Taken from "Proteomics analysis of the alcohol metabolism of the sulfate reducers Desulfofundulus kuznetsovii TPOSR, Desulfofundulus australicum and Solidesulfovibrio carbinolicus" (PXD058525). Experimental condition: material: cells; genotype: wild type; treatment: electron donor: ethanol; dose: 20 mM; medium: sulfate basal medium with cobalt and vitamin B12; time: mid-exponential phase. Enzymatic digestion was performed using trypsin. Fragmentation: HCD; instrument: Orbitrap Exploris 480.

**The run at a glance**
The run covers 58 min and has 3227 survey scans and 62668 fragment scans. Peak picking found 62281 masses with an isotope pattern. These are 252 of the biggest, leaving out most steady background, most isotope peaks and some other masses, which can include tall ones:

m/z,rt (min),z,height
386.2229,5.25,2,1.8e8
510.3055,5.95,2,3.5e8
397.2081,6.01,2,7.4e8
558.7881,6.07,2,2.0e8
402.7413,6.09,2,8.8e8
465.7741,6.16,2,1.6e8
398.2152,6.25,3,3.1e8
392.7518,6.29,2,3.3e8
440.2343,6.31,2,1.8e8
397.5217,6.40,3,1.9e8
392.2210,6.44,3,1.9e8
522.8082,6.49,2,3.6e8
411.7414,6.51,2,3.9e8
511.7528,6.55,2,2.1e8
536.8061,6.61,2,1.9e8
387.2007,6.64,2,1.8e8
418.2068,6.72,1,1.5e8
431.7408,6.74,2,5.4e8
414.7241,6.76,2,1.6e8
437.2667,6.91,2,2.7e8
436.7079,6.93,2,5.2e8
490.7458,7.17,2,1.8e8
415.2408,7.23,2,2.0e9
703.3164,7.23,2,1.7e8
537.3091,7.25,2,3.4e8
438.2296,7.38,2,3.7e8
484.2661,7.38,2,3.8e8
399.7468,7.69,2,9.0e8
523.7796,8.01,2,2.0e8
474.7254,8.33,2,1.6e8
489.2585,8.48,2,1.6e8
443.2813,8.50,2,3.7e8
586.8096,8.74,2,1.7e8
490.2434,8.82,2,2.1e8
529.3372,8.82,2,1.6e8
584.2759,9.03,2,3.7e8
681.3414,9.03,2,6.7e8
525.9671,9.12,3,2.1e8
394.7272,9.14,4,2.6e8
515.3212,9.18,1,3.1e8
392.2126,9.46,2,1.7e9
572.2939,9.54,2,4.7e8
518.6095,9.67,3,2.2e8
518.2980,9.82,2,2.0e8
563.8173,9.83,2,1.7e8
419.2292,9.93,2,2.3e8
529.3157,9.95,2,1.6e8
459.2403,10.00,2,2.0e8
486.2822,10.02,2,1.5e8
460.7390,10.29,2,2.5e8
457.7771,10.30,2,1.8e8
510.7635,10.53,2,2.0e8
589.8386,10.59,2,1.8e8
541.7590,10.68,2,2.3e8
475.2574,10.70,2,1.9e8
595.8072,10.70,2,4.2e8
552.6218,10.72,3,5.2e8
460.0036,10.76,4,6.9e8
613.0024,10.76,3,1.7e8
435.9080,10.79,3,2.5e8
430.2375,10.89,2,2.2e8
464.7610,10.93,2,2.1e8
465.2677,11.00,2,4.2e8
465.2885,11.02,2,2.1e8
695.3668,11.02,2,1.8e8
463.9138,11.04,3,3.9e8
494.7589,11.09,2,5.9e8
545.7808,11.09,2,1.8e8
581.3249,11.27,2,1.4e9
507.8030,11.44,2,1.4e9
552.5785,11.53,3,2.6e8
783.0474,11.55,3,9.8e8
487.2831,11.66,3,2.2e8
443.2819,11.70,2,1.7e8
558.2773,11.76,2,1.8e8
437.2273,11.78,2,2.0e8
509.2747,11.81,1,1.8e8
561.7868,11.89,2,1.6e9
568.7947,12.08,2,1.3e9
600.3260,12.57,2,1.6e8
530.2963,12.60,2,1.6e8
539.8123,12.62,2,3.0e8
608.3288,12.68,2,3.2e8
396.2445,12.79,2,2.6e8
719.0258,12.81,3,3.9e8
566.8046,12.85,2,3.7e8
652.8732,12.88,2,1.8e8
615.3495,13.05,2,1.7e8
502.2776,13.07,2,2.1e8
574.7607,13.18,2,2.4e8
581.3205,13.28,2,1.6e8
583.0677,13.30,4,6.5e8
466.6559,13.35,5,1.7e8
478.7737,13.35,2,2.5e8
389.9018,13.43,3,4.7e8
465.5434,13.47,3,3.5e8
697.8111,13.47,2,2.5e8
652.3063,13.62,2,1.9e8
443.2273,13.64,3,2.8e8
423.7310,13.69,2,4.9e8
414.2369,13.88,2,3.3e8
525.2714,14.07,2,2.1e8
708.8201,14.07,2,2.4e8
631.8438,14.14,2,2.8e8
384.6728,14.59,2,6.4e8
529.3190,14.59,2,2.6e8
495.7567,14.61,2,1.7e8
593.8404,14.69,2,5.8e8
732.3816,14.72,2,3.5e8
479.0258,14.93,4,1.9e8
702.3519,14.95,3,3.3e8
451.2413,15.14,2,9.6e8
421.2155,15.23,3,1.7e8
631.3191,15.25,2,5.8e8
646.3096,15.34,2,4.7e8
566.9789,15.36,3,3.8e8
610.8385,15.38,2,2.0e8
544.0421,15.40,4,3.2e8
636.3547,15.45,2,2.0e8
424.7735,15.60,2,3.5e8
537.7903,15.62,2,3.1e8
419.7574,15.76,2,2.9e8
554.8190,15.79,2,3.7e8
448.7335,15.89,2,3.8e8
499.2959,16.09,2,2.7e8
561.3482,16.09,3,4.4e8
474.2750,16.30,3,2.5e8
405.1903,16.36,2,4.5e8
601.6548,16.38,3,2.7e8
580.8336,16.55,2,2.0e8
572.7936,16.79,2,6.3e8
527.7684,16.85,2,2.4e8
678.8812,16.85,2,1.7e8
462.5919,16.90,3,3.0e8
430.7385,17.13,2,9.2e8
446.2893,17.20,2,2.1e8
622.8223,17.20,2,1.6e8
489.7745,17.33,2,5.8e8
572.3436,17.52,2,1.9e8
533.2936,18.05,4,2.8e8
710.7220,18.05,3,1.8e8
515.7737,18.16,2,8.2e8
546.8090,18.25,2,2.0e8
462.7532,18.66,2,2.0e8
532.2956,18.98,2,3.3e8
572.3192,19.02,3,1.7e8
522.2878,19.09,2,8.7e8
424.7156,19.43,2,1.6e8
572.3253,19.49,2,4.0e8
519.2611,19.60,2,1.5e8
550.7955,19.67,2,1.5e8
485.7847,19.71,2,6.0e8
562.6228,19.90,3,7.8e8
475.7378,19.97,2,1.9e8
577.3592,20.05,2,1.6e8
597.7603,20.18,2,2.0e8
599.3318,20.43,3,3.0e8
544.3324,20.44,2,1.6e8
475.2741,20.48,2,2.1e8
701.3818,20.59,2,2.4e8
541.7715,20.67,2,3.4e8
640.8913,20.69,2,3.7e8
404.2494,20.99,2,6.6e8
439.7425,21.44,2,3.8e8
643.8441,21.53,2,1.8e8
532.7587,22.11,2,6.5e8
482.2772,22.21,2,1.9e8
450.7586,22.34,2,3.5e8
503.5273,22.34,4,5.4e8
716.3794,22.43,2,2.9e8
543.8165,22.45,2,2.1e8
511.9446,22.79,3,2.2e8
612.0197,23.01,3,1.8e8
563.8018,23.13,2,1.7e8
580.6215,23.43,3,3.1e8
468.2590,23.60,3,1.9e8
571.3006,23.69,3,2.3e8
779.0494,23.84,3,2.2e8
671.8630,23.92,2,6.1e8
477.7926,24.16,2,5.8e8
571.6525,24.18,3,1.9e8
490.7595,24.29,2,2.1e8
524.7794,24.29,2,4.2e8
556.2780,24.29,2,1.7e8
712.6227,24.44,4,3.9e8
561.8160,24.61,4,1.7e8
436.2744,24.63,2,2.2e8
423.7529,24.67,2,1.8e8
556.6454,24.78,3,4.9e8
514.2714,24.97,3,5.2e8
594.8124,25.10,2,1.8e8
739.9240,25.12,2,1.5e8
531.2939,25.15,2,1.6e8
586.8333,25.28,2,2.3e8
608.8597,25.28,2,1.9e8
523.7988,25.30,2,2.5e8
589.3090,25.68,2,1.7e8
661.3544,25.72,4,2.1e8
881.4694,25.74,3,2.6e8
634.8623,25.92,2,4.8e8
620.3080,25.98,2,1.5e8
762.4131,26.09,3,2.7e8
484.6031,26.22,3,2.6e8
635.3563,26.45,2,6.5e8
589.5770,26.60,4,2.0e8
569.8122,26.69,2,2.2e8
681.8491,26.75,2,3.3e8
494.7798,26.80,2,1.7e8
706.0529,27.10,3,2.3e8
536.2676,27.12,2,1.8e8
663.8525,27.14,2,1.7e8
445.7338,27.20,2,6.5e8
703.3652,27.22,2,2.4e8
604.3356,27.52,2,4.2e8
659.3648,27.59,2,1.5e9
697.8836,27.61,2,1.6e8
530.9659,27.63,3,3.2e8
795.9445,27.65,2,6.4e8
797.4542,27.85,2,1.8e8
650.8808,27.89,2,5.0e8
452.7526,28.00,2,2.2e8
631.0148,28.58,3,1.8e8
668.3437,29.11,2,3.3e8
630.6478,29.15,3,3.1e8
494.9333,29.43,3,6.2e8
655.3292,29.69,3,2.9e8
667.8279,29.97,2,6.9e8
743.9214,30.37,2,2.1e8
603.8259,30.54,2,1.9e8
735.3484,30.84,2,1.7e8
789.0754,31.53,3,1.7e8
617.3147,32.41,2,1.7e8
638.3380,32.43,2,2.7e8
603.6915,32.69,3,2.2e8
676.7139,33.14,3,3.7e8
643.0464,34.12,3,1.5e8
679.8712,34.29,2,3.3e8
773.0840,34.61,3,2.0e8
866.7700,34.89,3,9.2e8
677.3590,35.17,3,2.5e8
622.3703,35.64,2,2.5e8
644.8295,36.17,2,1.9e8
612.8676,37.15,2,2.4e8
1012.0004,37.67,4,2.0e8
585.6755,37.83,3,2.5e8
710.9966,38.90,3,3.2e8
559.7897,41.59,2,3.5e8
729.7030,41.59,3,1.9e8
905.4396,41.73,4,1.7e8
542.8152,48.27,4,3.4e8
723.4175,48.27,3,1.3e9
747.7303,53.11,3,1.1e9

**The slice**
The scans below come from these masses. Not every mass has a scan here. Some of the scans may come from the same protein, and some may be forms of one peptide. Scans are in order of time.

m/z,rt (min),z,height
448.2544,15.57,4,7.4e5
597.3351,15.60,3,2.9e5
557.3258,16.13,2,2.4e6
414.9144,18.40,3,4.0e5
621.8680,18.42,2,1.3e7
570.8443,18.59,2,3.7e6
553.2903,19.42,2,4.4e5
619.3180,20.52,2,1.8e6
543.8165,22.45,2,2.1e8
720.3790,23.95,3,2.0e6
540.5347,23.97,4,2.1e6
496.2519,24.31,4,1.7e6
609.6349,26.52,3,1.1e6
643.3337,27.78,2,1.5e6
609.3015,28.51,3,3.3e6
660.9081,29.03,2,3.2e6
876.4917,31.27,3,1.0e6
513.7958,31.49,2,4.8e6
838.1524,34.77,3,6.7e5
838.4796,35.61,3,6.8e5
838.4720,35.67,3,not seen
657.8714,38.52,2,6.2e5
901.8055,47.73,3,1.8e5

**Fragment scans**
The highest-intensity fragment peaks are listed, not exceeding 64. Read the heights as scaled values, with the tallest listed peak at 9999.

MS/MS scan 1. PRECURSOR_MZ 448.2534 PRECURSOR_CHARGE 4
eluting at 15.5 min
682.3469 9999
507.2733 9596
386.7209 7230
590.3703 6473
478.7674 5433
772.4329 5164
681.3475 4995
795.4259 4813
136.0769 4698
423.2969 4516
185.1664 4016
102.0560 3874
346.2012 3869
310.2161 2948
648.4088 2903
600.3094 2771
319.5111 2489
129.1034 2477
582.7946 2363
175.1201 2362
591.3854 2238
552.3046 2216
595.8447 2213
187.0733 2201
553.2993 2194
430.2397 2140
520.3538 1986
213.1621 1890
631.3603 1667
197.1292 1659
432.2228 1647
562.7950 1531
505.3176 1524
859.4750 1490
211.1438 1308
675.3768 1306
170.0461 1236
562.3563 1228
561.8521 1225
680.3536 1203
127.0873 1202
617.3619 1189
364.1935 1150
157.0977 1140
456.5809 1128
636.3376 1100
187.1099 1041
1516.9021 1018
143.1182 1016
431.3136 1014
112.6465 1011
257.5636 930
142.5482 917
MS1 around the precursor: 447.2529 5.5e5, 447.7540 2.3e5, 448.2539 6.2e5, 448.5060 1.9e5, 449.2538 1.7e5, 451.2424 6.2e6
Peptide call: LPVLPAGEGPSPEDKKR
Conf.: 0.98
Ions assigned: 102.06 is immonium E, 175.12 is y1, 185.17 is int. VL-CO, 187.07 is int. GE, 197.13 is int. PV, 211.14 is b2, 213.16 is int. VL, 310.22 is b3, 319.51 is y8^3, 386.72 is y6^2, 423.30 is b4, 430.24 is y7^2, 431.31 is y3, 478.77 is y8^2, 507.27 is y9^2, 520.35 is b5, 562.80 is y10-H2O^2, 591.39 is b6, 600.31 is y11^2, 648.41 is b7, 675.38 is y5, 772.43 is y6, 859.48 is y7

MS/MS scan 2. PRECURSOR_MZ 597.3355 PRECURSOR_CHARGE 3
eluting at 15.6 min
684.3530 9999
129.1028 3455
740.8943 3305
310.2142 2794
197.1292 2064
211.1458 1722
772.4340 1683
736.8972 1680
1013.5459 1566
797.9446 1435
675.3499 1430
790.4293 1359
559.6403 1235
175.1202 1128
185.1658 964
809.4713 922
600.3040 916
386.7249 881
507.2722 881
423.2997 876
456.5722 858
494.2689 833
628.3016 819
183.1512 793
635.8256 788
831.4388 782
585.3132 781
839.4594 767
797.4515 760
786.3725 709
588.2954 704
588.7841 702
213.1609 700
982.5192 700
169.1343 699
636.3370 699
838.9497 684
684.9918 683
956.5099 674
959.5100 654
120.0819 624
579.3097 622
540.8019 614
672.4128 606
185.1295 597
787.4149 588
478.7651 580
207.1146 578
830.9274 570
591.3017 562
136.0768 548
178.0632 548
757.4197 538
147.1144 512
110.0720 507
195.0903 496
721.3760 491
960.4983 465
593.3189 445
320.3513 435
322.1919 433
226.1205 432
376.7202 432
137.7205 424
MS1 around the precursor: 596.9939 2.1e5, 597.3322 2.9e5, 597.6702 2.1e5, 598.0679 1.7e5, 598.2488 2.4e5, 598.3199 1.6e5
The same neutral mass as scan 1, at another charge and at about the same time. Recurring here: scan 1's b3, b4, y1, y6, y6^2, y8^2, y9^2 and y11^2.
Peptide call: LPVLPAGEGPSPEDKKR
Conf.: 0.99
Ions assigned: 169.13 is int. PV-CO, 175.12 is y1, 183.15 is a2, 185.17 is int. VL-CO, 197.13 is int. PV, 211.15 is b2, 213.16 is int. VL, 226.12 is int. PAG, 310.21 is b3, 386.72 is y6^2, 423.30 is b4, 478.77 is y8^2, 494.27 is y14^3, 507.27 is y9^2, 559.64 is y16^3, 591.30 is y11-H2O^2, 600.30 is y11^2, 635.83 is y12^2, 675.35 is y13-H2O^2, 684.35 is y13^2, 740.89 is y14^2, 772.43 is y6, 790.43 is y15^2, 838.95 is y16^2, 956.51 is y8, 1013.55 is y9

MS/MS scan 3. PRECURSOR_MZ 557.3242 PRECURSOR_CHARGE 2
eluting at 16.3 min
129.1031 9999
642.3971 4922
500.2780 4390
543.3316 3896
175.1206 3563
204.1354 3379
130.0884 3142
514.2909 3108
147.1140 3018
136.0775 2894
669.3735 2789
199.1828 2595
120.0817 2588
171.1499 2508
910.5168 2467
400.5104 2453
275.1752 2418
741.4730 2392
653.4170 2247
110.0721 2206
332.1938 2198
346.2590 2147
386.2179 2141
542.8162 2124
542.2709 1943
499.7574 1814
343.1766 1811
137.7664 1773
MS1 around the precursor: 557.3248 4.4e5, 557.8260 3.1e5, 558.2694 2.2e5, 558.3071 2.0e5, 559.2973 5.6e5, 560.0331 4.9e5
Peptide call: ARDALAALGAGK
Conf.: 0.95
Ions assigned: 129.10 is y1-H2O, 130.09 is y1-NH3, 147.11 is y1, 204.14 is y2, 275.18 is y3, 332.19 is y4, 343.18 is b3, 669.37 is b7, 910.52 is b10

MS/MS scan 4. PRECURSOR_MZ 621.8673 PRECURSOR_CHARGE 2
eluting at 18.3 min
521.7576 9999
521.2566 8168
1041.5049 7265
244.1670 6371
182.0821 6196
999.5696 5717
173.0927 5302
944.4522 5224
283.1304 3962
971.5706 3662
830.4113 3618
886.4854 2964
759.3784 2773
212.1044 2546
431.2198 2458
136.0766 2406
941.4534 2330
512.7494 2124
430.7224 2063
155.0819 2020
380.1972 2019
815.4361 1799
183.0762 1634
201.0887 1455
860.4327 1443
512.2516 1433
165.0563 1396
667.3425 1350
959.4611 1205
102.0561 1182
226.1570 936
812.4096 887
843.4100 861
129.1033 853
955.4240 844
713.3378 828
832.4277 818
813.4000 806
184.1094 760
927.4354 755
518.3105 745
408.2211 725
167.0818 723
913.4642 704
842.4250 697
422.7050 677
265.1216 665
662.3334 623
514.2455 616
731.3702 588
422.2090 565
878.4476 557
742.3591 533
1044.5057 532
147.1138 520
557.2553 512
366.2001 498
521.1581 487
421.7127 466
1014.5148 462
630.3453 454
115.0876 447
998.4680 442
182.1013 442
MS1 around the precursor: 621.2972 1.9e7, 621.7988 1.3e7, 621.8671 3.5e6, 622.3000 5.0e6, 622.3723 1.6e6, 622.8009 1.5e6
Peptide call: RVYVPAEAIPK
Conf.: 0.99
Ions assigned: 102.06 is immonium E, 129.10 is y1-H2O, 136.08 is immonium Y, 147.11 is y1, 226.16 is y2-H2O, 244.17 is y2, 408.22 is b7^2, 518.31 is b4, 815.44 is b7, 886.49 is b8, 971.57 is a9, 999.57 is b9
Another precursor seems to contribute: EAPNYRVETY [z=2] - 182.08 is y1, 201.09 is b2, 283.13 is y2, 667.34 is y5, 830.41 is y6, 944.45 is y7, 959.46 is b8, 1041.50 is y8

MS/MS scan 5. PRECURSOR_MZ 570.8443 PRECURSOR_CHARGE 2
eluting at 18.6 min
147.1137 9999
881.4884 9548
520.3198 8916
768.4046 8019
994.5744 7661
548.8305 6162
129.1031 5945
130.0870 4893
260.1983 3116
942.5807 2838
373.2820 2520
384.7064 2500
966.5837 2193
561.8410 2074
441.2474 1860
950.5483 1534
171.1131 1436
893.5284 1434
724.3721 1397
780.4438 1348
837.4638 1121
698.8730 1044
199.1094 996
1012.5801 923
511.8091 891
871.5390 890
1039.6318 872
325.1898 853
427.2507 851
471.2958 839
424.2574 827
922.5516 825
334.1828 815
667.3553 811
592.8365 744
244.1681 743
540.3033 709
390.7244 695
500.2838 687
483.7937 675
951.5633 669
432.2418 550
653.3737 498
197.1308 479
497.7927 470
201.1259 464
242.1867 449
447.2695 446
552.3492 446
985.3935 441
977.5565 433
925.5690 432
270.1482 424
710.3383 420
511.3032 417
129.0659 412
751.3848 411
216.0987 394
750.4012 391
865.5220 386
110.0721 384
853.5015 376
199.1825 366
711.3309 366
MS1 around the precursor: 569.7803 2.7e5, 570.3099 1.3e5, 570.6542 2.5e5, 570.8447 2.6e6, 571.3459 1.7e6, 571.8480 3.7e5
Peptide call: TPANRLDLLK
Conf.: 0.99
Ions assigned: 129.10 is y1-H2O, 130.09 is y1-NH3, 147.11 is y1, 171.11 is a2, 199.11 is b2, 242.19 is y2-H2O, 260.20 is y2, 270.15 is b3, 373.28 is y3, 384.71 is b7^2, 432.24 is b8-H2O^2, 441.25 is b8^2, 497.79 is b9^2, 511.81 is y9-NH3^2, 520.32 is y9^2, 561.84 is prec-H2O^2, 653.37 is b6, 667.36 is int. PANRLD, 750.40 is b7-H2O, 751.38 is b7-NH3, 768.40 is b7, 871.54 is y7, 881.49 is b8, 942.58 is y8, 966.58 is a9, 977.56 is b9-NH3, 994.57 is b9, 1039.63 is y9

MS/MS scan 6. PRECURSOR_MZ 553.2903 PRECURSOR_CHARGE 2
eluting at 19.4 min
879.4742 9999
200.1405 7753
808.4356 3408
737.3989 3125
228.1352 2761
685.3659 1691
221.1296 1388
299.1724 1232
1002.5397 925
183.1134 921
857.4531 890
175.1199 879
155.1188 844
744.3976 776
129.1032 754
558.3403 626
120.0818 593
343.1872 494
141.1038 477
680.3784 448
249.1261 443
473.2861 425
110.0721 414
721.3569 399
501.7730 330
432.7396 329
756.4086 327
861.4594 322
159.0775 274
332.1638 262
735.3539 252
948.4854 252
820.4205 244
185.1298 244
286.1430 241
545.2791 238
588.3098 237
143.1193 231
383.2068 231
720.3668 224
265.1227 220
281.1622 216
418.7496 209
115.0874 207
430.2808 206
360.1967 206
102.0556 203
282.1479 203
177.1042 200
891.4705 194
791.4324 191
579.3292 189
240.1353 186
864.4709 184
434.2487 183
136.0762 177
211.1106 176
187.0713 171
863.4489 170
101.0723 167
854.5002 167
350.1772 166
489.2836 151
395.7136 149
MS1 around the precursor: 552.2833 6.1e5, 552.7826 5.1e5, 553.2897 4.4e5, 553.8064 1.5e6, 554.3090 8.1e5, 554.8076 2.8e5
Peptide call: TFTAPDGGALR
Conf.: 0.99
Ions assigned: 120.08 is immonium F, 175.12 is y1, 221.13 is a2, 249.13 is b2, 286.14 is y6-NH3^2, 332.16 is b3-H2O, 343.19 is y7^2, 350.18 is b3, 473.29 is y5, 588.31 is y6, 685.37 is y7, 756.41 is y8, 857.45 is y9

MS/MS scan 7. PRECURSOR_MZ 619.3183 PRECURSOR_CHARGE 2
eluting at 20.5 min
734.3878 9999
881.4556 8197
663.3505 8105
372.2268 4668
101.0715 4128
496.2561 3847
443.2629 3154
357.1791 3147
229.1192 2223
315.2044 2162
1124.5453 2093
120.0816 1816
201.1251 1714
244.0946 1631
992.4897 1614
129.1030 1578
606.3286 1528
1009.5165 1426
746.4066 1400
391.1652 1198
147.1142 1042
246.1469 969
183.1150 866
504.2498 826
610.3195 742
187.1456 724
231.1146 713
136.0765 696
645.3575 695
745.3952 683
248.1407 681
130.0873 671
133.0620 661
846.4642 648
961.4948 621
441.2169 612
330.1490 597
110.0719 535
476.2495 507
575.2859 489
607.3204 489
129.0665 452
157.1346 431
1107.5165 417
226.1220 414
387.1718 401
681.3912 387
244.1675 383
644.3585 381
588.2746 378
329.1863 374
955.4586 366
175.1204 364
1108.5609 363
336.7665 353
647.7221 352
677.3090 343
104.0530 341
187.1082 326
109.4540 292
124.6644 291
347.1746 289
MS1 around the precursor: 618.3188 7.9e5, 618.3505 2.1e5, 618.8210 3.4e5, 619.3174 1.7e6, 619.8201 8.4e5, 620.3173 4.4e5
Peptide call: LDQFAGYAGPAK
Conf.: 0.99
Ions assigned: 101.07 is immonium Q, 120.08 is immonium F, 129.07 is int. AG, 129.10 is y1-H2O, 130.09 is y1-NH3, 136.08 is immonium Y, 147.11 is y1, 201.13 is a2, 226.12 is int. AGP, 229.12 is b2, 244.09 is int. DQ, 315.20 is y3, 329.19 is a3, 347.17 is int. QFA, 357.18 is b3, 372.23 is y4, 391.17 is int. DQF, 443.26 is y5, 476.25 is a4, 504.25 is b4, 575.29 is b5, 606.33 is y6, 663.35 is y7, 734.39 is y8, 881.46 is y9, 992.49 is y10-NH3, 1009.52 is y10, 1107.52 is y11-NH3, 1124.55 is y11

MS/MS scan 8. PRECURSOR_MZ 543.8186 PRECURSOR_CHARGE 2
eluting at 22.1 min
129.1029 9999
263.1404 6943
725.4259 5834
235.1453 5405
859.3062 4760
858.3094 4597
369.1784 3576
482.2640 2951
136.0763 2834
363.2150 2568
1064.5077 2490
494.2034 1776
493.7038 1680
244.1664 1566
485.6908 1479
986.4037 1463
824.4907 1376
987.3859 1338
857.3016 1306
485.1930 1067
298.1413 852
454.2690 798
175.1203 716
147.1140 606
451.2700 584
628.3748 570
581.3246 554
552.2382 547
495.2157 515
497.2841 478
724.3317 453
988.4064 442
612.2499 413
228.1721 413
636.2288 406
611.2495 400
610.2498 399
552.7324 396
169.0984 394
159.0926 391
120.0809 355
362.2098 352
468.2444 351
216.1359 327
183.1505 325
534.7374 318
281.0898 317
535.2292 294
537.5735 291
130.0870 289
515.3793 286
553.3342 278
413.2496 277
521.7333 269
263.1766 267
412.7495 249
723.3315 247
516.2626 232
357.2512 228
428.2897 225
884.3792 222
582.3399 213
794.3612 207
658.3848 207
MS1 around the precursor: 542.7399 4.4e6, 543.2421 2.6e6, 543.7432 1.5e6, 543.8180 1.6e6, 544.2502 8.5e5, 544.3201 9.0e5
Against scan 4, this peptide measures about 156.10 Da lighter. The peaks in common include scan 4's y1 and y2. Shifted by that mass: scan 4's b4 to 362.21 (b3 here).
Peptide call: VYVPAEAIPK
Conf.: 0.99
Ions assigned: 129.10 is y1-H2O, 130.09 is y1-NH3, 136.08 is immonium Y, 147.11 is y1, 235.15 is a2, 244.17 is y2, 263.14 is b2, 298.14 is int. PAE, 357.25 is y3, 362.21 is b3, 363.22 is y7^2, 369.18 is int. PAEA, 412.75 is y8^2, 428.29 is y4, 482.26 is int. PAEAI, 628.37 is y6, 725.43 is y7, 824.49 is y8

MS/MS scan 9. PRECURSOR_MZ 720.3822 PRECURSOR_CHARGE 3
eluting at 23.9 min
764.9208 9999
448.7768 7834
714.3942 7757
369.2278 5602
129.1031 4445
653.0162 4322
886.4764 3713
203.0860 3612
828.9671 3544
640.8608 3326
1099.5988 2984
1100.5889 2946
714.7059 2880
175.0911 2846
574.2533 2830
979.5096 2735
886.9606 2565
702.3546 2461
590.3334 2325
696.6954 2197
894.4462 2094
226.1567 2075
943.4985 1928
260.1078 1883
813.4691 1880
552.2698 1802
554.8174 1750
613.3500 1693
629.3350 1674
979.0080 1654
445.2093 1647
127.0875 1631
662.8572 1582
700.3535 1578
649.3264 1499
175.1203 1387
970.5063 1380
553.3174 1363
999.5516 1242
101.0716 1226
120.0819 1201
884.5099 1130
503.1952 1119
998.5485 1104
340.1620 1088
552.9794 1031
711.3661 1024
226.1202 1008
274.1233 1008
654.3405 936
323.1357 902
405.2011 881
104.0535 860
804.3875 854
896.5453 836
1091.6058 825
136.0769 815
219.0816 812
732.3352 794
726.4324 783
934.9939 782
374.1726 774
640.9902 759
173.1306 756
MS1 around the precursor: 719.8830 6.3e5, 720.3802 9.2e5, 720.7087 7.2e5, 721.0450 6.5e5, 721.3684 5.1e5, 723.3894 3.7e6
Peptide call: AMANDKTFTAPDGGALRLPGR
Conf.: 0.90
Ions assigned: 104.05 is immonium M, 120.08 is immonium F, 175.09 is a2, 175.12 is y1, 203.09 is b2, 274.12 is b3, 448.78 is y9^2, 503.20 is b5, 554.82 is y11^2, 590.33 is y12^2, 629.34 is y18^3, 640.86 is y13^2, 653.02 is y19^3, 696.70 is y20^3, 714.39 is y14^2, 714.71 is prec-NH3^3, 732.34 is b7, 764.92 is y15^2, 828.97 is y16^2, 886.48 is y17^2, 896.55 is y9, 934.99 is y18-NH3^2, 943.50 is y18^2, 970.51 is y19-NH3^2, 1091.61 is y11-NH3
Another precursor seems to contribute: NPQTNASIMLPPR [z=2] - 340.16 is b3, 369.23 is y3, 613.35 is y5, 726.43 is y6, 813.47 is y7, 884.51 is y8, 998.55 is y9, 1099.60 is y10

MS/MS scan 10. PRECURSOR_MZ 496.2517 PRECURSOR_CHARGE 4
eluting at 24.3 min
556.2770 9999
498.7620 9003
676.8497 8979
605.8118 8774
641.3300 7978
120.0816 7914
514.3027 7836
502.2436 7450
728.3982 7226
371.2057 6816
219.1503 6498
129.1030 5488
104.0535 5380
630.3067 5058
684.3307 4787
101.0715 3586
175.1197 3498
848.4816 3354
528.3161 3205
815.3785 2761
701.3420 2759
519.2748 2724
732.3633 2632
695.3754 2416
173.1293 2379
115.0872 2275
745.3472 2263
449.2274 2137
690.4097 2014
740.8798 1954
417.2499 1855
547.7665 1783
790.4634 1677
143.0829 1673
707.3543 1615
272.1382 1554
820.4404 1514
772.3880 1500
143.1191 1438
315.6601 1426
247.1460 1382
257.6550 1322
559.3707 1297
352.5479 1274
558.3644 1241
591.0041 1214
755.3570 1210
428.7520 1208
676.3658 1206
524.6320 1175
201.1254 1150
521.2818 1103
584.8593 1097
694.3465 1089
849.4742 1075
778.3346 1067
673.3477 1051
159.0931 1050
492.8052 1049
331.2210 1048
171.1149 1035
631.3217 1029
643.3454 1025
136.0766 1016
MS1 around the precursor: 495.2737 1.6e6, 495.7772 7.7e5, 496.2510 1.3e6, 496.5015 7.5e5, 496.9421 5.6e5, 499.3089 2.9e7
Peptide call: RDVMQAAVDVWHNERR
Conf.: 0.99
Ions assigned: 101.07 is immonium Q, 104.05 is immonium M, 115.09 is int. AA-CO, 143.08 is int. AA, 143.12 is int. AV-CO, 159.09 is immonium W, 171.11 is int. AV, 175.12 is y1, 272.14 is b2, 315.66 is b5^2, 331.22 is y2, 371.21 is b3, 449.23 is y6^2, 498.76 is y7^2, 502.24 is b4, 547.77 is y8-NH3^2, 556.28 is y8^2, 605.81 is y9^2, 630.31 is b5, 641.33 is y10^2, 673.35 is a6, 676.85 is y11^2, 694.35 is y5-NH3, 701.34 is b6, 732.36 is y12-NH3^2, 740.88 is y12^2, 755.36 is b7-NH3, 772.39 is b7

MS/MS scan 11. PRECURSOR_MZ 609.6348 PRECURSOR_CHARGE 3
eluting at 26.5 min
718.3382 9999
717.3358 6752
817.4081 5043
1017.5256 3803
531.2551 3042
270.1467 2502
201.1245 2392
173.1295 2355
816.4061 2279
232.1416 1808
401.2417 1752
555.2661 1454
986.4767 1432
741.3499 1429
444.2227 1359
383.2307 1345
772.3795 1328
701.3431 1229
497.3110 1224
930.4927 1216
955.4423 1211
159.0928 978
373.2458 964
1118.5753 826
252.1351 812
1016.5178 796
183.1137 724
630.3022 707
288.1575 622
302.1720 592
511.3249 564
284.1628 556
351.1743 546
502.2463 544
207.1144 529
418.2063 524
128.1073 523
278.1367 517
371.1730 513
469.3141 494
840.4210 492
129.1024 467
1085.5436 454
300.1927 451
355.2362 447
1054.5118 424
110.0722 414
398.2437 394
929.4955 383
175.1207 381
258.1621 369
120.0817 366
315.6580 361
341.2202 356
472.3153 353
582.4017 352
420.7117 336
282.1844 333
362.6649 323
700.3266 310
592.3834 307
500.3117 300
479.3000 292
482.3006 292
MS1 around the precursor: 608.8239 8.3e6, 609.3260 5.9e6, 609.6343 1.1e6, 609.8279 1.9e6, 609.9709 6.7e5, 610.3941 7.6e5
Peptide call: RDVMQAAVDVWHNER selected as M+1
Conf.: 0.99
Ions assigned: 110.07 is immonium H, 159.09 is immonium W, 175.12 is y1, 278.14 is y4^2, 315.66 is b5^2, 351.17 is b6^2, 362.66 is y5-NH3^2, 371.17 is y5^2, 418.21 is y3, 420.71 is y6^2, 502.25 is b4, 555.27 is y4, 630.30 is b5, 701.34 is b6, 741.35 is y5, 772.38 is b7, 840.42 is y6, 955.44 is y7, 986.48 is b9, 1054.51 is y8, 1085.54 is b10

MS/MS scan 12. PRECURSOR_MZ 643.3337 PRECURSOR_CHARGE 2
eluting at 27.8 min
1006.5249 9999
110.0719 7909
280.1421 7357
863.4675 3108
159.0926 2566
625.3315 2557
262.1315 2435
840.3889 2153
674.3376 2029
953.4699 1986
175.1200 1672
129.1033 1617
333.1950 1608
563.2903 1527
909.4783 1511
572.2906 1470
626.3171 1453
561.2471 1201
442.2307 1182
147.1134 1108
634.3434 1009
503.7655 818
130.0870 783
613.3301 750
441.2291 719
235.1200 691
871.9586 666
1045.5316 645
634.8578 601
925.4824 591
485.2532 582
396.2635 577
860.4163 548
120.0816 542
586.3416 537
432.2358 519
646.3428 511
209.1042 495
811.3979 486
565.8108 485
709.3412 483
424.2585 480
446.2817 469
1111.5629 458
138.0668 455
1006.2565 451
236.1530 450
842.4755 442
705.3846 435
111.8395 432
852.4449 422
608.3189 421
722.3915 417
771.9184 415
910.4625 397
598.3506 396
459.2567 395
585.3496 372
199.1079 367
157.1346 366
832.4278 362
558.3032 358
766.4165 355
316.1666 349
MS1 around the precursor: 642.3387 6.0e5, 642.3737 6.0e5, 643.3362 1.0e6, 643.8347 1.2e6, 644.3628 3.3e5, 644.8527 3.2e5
Peptide call: AAHPGFAGMLWK
Conf.: 0.99
Ions assigned: 110.07 is immonium H, 120.08 is immonium F, 129.10 is y1-H2O, 130.09 is y1-NH3, 147.11 is y1, 159.09 is immonium W, 209.10 is int. AH, 235.12 is int. HP, 262.13 is b3-H2O, 280.14 is b3, 316.17 is y2-NH3, 333.20 is y2, 446.28 is y3, 503.77 is y9^2, 572.29 is y10^2, 634.34 is y5, 705.38 is y6, 709.34 is b8, 840.39 is b9, 852.44 is y7, 909.48 is y8, 925.48 is a10, 953.47 is b10, 1006.52 is y9

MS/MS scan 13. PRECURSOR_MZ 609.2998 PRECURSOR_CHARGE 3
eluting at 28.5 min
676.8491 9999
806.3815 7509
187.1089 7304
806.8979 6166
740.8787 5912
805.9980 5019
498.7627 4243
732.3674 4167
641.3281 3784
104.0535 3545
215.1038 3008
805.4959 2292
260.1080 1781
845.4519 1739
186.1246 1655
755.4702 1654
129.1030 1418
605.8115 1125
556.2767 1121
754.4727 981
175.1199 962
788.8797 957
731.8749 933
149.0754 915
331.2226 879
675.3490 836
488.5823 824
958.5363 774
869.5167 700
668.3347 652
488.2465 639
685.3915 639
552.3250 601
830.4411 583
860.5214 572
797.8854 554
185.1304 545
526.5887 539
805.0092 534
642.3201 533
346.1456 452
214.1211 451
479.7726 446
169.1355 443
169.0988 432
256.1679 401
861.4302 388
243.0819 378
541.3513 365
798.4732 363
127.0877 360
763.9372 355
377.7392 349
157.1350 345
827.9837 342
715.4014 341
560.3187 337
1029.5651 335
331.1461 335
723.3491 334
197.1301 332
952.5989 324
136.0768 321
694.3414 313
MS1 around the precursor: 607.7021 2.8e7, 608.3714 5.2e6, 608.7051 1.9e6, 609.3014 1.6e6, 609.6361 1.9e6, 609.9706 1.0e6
Against scan 10, the neutral mass is about 156.10 Da lighter. Shared peaks include scan 10's y1, y2, y7^2, y8^2, y9^2, y10^2, y11^2 and y12^2. Moved by the same mass: that scan's b3 to 215.10 (b2 here), b4 to 346.15 (b3 here).
Peptide call: DVMQAAVDVWHNERR
Conf.: 0.99
Ions assigned: 104.05 is immonium M, 175.12 is y1, 187.11 is a2, 215.10 is b2, 260.11 is int. MQ, 331.15 is int. MQA, 331.22 is y2, 346.15 is b3, 498.76 is y7^2, 556.28 is y8^2, 605.81 is y9^2, 641.33 is y10^2, 668.33 is y11-NH3^2, 676.85 is y11^2, 694.34 is y5-NH3, 731.87 is y12-H2O^2, 732.37 is y12-NH3^2, 740.88 is y12^2, 797.89 is y13-NH3^2
Another precursor seems to contribute: TAKEAIALALGLDEAGRK [z=3] - 560.32 is y5, 675.35 is y6, 685.39 is b7, 798.47 is b8, 845.45 is y8, 869.52 is b9, 958.54 is y9

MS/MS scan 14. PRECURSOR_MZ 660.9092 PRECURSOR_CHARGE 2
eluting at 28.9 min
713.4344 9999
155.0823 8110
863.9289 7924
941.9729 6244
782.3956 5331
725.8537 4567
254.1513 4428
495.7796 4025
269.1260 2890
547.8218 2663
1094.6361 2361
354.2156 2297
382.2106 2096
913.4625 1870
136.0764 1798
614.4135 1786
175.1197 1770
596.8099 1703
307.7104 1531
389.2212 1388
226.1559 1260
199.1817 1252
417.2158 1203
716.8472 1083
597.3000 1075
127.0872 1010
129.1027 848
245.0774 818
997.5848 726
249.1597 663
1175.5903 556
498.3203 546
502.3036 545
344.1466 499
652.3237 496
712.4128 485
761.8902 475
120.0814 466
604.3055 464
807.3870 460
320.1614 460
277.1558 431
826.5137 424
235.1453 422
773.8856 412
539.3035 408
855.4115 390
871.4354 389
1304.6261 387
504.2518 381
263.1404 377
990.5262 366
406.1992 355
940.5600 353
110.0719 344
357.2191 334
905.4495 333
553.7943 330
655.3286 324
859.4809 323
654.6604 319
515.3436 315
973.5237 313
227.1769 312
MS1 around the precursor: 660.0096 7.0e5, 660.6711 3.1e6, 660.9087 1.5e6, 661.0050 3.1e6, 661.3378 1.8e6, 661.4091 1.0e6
Peptide call: LLPGNIPIAAVSR
Conf.: 0.99
Ions assigned: 175.12 is y1, 199.18 is a2, 227.18 is b2, 269.13 is int. PGN, 357.22 is y7^2, 382.21 is int. LPGN, 539.30 is y11-NH3^2, 547.82 is y11^2, 713.43 is y7, 826.51 is y8, 940.56 is y9, 997.58 is y10, 1094.64 is y11
Another precursor seems to contribute: PGVYLEESDNFDVALRR [z=3] - 155.08 is b2, 254.15 is b3, 417.22 is b4, 515.34 is y4, 614.41 is y5

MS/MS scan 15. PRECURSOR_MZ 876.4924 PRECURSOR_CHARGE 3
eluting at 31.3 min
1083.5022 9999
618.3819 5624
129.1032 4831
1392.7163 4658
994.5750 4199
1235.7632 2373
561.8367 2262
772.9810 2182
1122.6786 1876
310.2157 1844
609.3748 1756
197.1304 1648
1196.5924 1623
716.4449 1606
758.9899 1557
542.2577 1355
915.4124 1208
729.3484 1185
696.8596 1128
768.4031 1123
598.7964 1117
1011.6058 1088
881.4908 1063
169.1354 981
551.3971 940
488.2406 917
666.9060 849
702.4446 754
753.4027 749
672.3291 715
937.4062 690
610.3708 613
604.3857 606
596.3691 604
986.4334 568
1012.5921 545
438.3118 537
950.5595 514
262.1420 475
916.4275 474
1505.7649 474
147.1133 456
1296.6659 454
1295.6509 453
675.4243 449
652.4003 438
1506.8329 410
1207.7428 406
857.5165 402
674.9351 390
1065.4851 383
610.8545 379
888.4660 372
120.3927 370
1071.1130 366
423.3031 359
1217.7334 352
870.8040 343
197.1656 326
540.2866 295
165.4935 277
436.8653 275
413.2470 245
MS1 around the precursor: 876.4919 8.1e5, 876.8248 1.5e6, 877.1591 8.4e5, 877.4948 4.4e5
Relative to scan 5, the neutral mass is about 1486.78 Da heavier. Recurring here: scan 5's b7, b8, b9 and y1.
Peptide call: TPANRLDLLKLPVLPAGEGPSPEDK
Conf.: 0.99
Ions assigned: 129.10 is y1-H2O, 147.11 is y1, 169.14 is int. PV-CO, 197.13 is int. PV, 262.14 is y2, 310.22 is int. LPV, 423.30 is int. LPVL, 438.31 is int. KLPV, 488.24 is y4, 540.29 is b5, 542.26 is y11^2, 561.84 is b10^2, 598.80 is y12^2, 609.37 is b11-H2O^2, 618.38 is b11^2, 666.91 is b12^2, 672.33 is y6, 696.86 is y14^2, 716.44 is b13^2, 729.35 is y7, 753.40 is y15^2, 768.40 is b7, 772.98 is b14^2, 870.80 is prec-NH3^3, 881.49 is b8, 915.41 is y9, 986.43 is y10, 994.58 is b9, 1065.49 is y11-H2O, 1083.50 is y11, 1122.68 is b10, 1196.59 is y12, 1217.73 is b11-H2O, 1235.76 is b11, 1295.65 is y13, 1392.72 is y14, 1505.76 is y15

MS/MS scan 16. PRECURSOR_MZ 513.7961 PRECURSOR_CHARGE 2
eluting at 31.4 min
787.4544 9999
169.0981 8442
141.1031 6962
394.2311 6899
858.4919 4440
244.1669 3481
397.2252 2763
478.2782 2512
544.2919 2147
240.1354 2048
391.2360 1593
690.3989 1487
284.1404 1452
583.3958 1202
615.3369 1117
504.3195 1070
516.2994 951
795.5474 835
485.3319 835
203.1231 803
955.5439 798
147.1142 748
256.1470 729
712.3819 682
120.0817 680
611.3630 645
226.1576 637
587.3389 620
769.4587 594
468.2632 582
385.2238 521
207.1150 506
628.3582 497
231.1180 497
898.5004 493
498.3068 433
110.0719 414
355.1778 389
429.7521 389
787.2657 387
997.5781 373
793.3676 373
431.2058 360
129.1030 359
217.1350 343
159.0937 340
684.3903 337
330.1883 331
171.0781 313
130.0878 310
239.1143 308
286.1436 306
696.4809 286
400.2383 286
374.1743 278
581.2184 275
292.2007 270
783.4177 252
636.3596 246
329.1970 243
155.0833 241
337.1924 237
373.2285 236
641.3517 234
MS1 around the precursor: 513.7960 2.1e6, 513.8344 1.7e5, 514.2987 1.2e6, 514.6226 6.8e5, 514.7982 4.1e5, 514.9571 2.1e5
Peptide call: APAPWLFPK
Conf.: 0.99
Ions assigned: 120.08 is immonium F, 129.10 is y1-H2O, 130.09 is y1-NH3, 141.10 is a2, 147.11 is y1, 159.09 is immonium W, 169.10 is b2, 226.16 is y2-H2O, 240.14 is b3, 244.17 is y2, 256.15 is int. PW-CO, 284.14 is int. PW, 337.19 is b4, 355.18 is int. APW, 373.23 is y3-H2O, 391.24 is y3, 394.23 is y6^2, 397.23 is int. PWL, 429.75 is y7^2, 468.26 is int. APWL, 478.28 is y8^2, 504.32 is y4, 544.29 is int. PWLF, 636.36 is b6, 641.35 is int. PWLFP, 690.40 is y5, 712.38 is int. PAPWLF, 783.42 is b7, 787.45 is y6, 858.49 is y7, 955.54 is y8
Another precursor seems to contribute: IGPFEVESALITHK [z=3] - 385.22 is y3, 498.31 is y4, 769.46 is y7, 898.50 is y8, 997.58 is y9

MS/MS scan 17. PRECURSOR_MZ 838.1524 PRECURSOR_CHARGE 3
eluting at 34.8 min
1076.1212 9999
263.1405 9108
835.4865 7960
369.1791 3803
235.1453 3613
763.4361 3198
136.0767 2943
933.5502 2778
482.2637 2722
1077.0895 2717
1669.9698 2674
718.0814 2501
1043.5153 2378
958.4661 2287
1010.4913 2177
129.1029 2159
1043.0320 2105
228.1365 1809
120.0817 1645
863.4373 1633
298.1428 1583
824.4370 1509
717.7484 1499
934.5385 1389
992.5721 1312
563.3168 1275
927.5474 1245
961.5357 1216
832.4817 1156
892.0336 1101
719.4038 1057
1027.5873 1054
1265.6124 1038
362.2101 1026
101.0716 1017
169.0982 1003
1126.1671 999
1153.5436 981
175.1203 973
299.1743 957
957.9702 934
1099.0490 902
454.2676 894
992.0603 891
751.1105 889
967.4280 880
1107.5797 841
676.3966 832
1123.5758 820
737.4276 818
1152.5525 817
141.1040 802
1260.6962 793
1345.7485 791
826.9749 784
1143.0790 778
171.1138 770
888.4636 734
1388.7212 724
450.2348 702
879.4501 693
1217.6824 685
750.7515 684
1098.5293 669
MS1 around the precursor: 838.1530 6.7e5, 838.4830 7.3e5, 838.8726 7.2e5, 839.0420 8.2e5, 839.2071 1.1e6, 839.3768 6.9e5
Relative to scan 8, the neutral mass is about 1425.81 Da heavier. The peaks in common include that scan's b2 and b3. Shifted by that mass, divided by the ion's charge: scan 8's y2 to 1669.97 (y16 here), y7^2 to 1076.12 (y21^2 here).
Peptide call: VYVPAEAIPKVQNGLGISILSTSR
Conf.: 0.98
Ions assigned: 101.07 is immonium Q, 136.08 is immonium Y, 141.10 is int. PA-CO, 169.10 is int. PA, 171.11 is int. GL, 175.12 is y1, 228.14 is int. VQ, 235.15 is a2, 263.14 is b2, 298.14 is int. PAE, 362.21 is b3, 369.18 is int. PAEA, 450.23 is y4, 482.26 is int. PAEAI, 563.32 is y5, 676.40 is y6, 717.75 is y21^3, 718.08 is y21^3 13C, 763.44 is y7, 826.97 is y16-NH3^2, 832.48 is prec-NH3^3, 835.49 is y16^2, 892.03 is y17^2, 927.55 is y18^2, 933.55 is y9, 992.06 is y19^2, 1027.59 is y20^2, 1076.12 is y21^2, 1217.68 is y12, 1345.75 is y13, 1669.97 is y16

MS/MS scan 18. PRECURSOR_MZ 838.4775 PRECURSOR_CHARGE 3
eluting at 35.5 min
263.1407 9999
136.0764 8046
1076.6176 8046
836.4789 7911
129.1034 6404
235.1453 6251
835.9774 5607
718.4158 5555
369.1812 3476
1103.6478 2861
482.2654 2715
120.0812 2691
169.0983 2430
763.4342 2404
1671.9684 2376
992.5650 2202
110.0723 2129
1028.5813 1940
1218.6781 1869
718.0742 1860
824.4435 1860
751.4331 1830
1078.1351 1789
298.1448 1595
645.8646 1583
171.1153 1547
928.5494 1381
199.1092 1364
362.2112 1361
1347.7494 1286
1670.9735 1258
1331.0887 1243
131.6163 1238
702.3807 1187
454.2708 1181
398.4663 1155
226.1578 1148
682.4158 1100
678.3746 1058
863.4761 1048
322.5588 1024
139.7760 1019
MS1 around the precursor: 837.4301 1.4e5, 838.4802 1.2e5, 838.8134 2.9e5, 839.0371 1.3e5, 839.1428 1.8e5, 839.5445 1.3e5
Against scan 17, the neutral mass is about 0.98 Da heavier. Shared peaks include that scan's b2, b3 and y7. Shifted by that mass, divided by the ion's charge: that scan's y12 to 1218.68, y16 to 1670.97, y16^2 to 835.98, y19^2 to 992.57, y21^2 to 1076.62.
Peptide call: VYVPAEAIPKVQN(deam)GLGISILSTSR
Conf.: 0.90
Ions assigned: 136.08 is immonium Y, 169.10 is int. PA, 171.12 is int. GL, 226.16 is int. PK, 235.15 is a2, 263.14 is b2, 362.21 is b3, 369.18 is int. PAEA, 482.27 is int. PAEAI, 718.07 is y21^3, 763.43 is y7, 835.98 is y16^2, 836.48 is y16^2 13C, 992.57 is y19^2, 1076.62 is y21^2, 1103.65 is y11, 1218.68 is y12, 1670.97 is y16, 1671.97 is y16 13C

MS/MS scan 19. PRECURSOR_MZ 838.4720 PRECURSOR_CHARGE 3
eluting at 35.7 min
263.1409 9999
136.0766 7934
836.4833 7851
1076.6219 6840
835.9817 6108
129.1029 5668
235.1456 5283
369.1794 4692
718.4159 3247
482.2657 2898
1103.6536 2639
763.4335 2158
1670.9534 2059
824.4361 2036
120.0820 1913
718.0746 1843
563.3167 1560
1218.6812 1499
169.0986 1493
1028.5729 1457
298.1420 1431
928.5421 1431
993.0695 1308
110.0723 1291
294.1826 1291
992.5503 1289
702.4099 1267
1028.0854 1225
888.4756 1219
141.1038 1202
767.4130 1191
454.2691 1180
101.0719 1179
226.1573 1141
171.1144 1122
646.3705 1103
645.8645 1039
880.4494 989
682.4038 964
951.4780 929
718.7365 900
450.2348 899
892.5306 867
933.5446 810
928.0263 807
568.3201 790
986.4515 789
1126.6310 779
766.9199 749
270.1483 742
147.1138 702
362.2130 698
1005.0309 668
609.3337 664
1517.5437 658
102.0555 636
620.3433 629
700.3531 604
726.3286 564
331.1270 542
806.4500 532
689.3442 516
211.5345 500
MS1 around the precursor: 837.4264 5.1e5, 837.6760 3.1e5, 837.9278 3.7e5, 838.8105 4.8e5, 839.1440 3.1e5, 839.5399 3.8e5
Same precursor as scan 18 and at about the same time. The peaks in common include scan 18's y7, y11, y12, y16, y16^2, y19^2, y21^2 and y21^3.
Peptide call: VYVPAEAIPKVQN(deam)GLGISILSTSR
Conf.: 0.99
Ions assigned: 101.07 is immonium Q, 102.06 is immonium E, 136.08 is immonium Y, 141.10 is int. PA-CO, 169.10 is int. PA, 171.11 is int. GL, 226.16 is int. PK, 235.15 is a2, 263.14 is b2, 298.14 is int. PAE, 362.21 is b3, 369.18 is int. PAEA, 450.23 is y4, 482.27 is int. PAEAI, 563.32 is y5, 718.07 is y21^3, 763.43 is y7, 835.98 is y16^2, 836.48 is y16^2 13C, 892.53 is y17^2, 928.03 is y18^2, 933.54 is y9, 992.55 is y19^2, 1028.09 is y20^2, 1076.62 is y21^2, 1103.65 is y11, 1126.63 is b22^2, 1218.68 is y12, 1670.95 is y16

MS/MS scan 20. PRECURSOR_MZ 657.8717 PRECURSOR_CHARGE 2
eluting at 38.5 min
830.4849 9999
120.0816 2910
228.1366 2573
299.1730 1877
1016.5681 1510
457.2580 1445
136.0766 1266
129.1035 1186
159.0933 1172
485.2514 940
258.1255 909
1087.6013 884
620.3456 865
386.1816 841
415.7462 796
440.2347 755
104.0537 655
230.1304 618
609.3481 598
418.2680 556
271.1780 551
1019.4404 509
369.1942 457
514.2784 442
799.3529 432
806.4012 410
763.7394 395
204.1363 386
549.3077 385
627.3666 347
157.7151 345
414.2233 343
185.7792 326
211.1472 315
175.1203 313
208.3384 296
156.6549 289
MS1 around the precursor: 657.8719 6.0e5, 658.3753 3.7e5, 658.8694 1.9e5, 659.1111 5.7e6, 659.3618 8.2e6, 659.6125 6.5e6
Peptide call: AGVAWPLAMTLGK
Conf.: 0.99
Ions assigned: 104.05 is immonium M, 129.10 is y1-H2O, 159.09 is immonium W, 204.14 is y2, 211.15 is int. PL, 228.14 is b3, 230.13 is int. AW-CO, 258.13 is int. AW, 271.18 is a4, 299.17 is b4, 415.75 is y8^2, 418.27 is y4, 457.26 is a5, 485.25 is b5, 549.31 is y5, 620.35 is y6, 830.48 is y8, 1016.57 is y9, 1087.60 is y10

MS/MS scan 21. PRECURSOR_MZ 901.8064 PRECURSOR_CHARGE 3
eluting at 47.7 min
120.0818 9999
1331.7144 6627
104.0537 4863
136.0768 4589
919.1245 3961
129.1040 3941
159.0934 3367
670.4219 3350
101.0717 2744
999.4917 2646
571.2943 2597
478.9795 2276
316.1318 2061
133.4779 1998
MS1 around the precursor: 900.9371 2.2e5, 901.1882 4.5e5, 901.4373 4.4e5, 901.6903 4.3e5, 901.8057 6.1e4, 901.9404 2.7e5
Peptide call: AAWELIFEGINQPNGYTEPILTAR
Conf.: 0.60
Ions assigned: 101.07 is immonium Q, 120.08 is immonium F, 136.08 is immonium Y, 159.09 is immonium W, 316.13 is int. WE, 571.29 is b5, 670.42 is y6, 999.49 is b9-H2O, 1331.71 is y12

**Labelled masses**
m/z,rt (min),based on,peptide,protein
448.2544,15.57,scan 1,LPVLPAGEGPSPEDKKR,glcB
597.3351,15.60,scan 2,LPVLPAGEGPSPEDKKR,glcB
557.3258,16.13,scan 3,ARDALAALGAGK,(Fe-S)-binding protein (A0A4P6I4A3)
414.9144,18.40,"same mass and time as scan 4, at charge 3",RVYVPAEAIPK,rpsH
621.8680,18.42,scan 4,RVYVPAEAIPK,rpsH
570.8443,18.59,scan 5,TPANRLDLLK,glcB
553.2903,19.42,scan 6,TFTAPDGGALR,glcB
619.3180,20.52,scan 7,LDQFAGYAGPAK,glcB
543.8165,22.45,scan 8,VYVPAEAIPK,rpsH
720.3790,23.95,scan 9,AMANDKTFTAPDGGALRLPGR,glcB
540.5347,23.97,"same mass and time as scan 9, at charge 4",AMANDKTFTAPDGGALRLPGR,glcB
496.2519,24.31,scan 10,RDVMQAAVDVWHNERR,glcB
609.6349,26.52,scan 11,RDVMQAAVDVWHNER selected as M+1,glcB
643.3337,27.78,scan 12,AAHPGFAGMLWK,(Fe-S)-binding protein (A0A4P6I4A3)
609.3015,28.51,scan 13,DVMQAAVDVWHNERR,glcB
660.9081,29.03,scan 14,LLPGNIPIAAVSR,(Fe-S)-binding protein (A0A4P6I4A3)
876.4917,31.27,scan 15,TPANRLDLLKLPVLPAGEGPSPEDK,glcB
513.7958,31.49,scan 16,APAPWLFPK,(Fe-S)-binding protein (A0A4P6I4A3)
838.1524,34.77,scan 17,VYVPAEAIPKVQNGLGISILSTSR,rpsH
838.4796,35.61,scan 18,VYVPAEAIPKVQN(deam)GLGISILSTSR,rpsH
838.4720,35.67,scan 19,VYVPAEAIPKVQN(deam)GLGISILSTSR,rpsH
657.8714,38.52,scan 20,AGVAWPLAMTLGK,(Fe-S)-binding protein (A0A4P6I4A3)
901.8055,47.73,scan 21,AAWELIFEGINQPNGYTEPILTAR (uncertain),"glcB, if the peptide is right"

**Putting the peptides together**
- Scans 1, 2, 5, 6, 7, 9, 10, 11, 13 and 15: 9 peptides of Malate synthase G (glcB, A0A4P6HMY8, Solidesulfovibrio carbinolicus). These scans cover residues 57-72, 215-226, 314-334 and 569-595 of its 724 residues. Scan 21 may belong here too.
- Scans 3, 12, 14, 16 and 20: 5 peptides of (Fe-S)-binding protein (C3Y92_16725, A0A4P6I4A3, Solidesulfovibrio carbinolicus). These scans cover residues 97-108 and 114-160 of its 395 residues.
- Scans 4, 8, 17, 18 and 19: 3 peptides of Small ribosomal subunit protein uS8 (rpsH, A0A4P6I3H3, Solidesulfovibrio carbinolicus). These scans cover residues 81-105 of its 127 residues.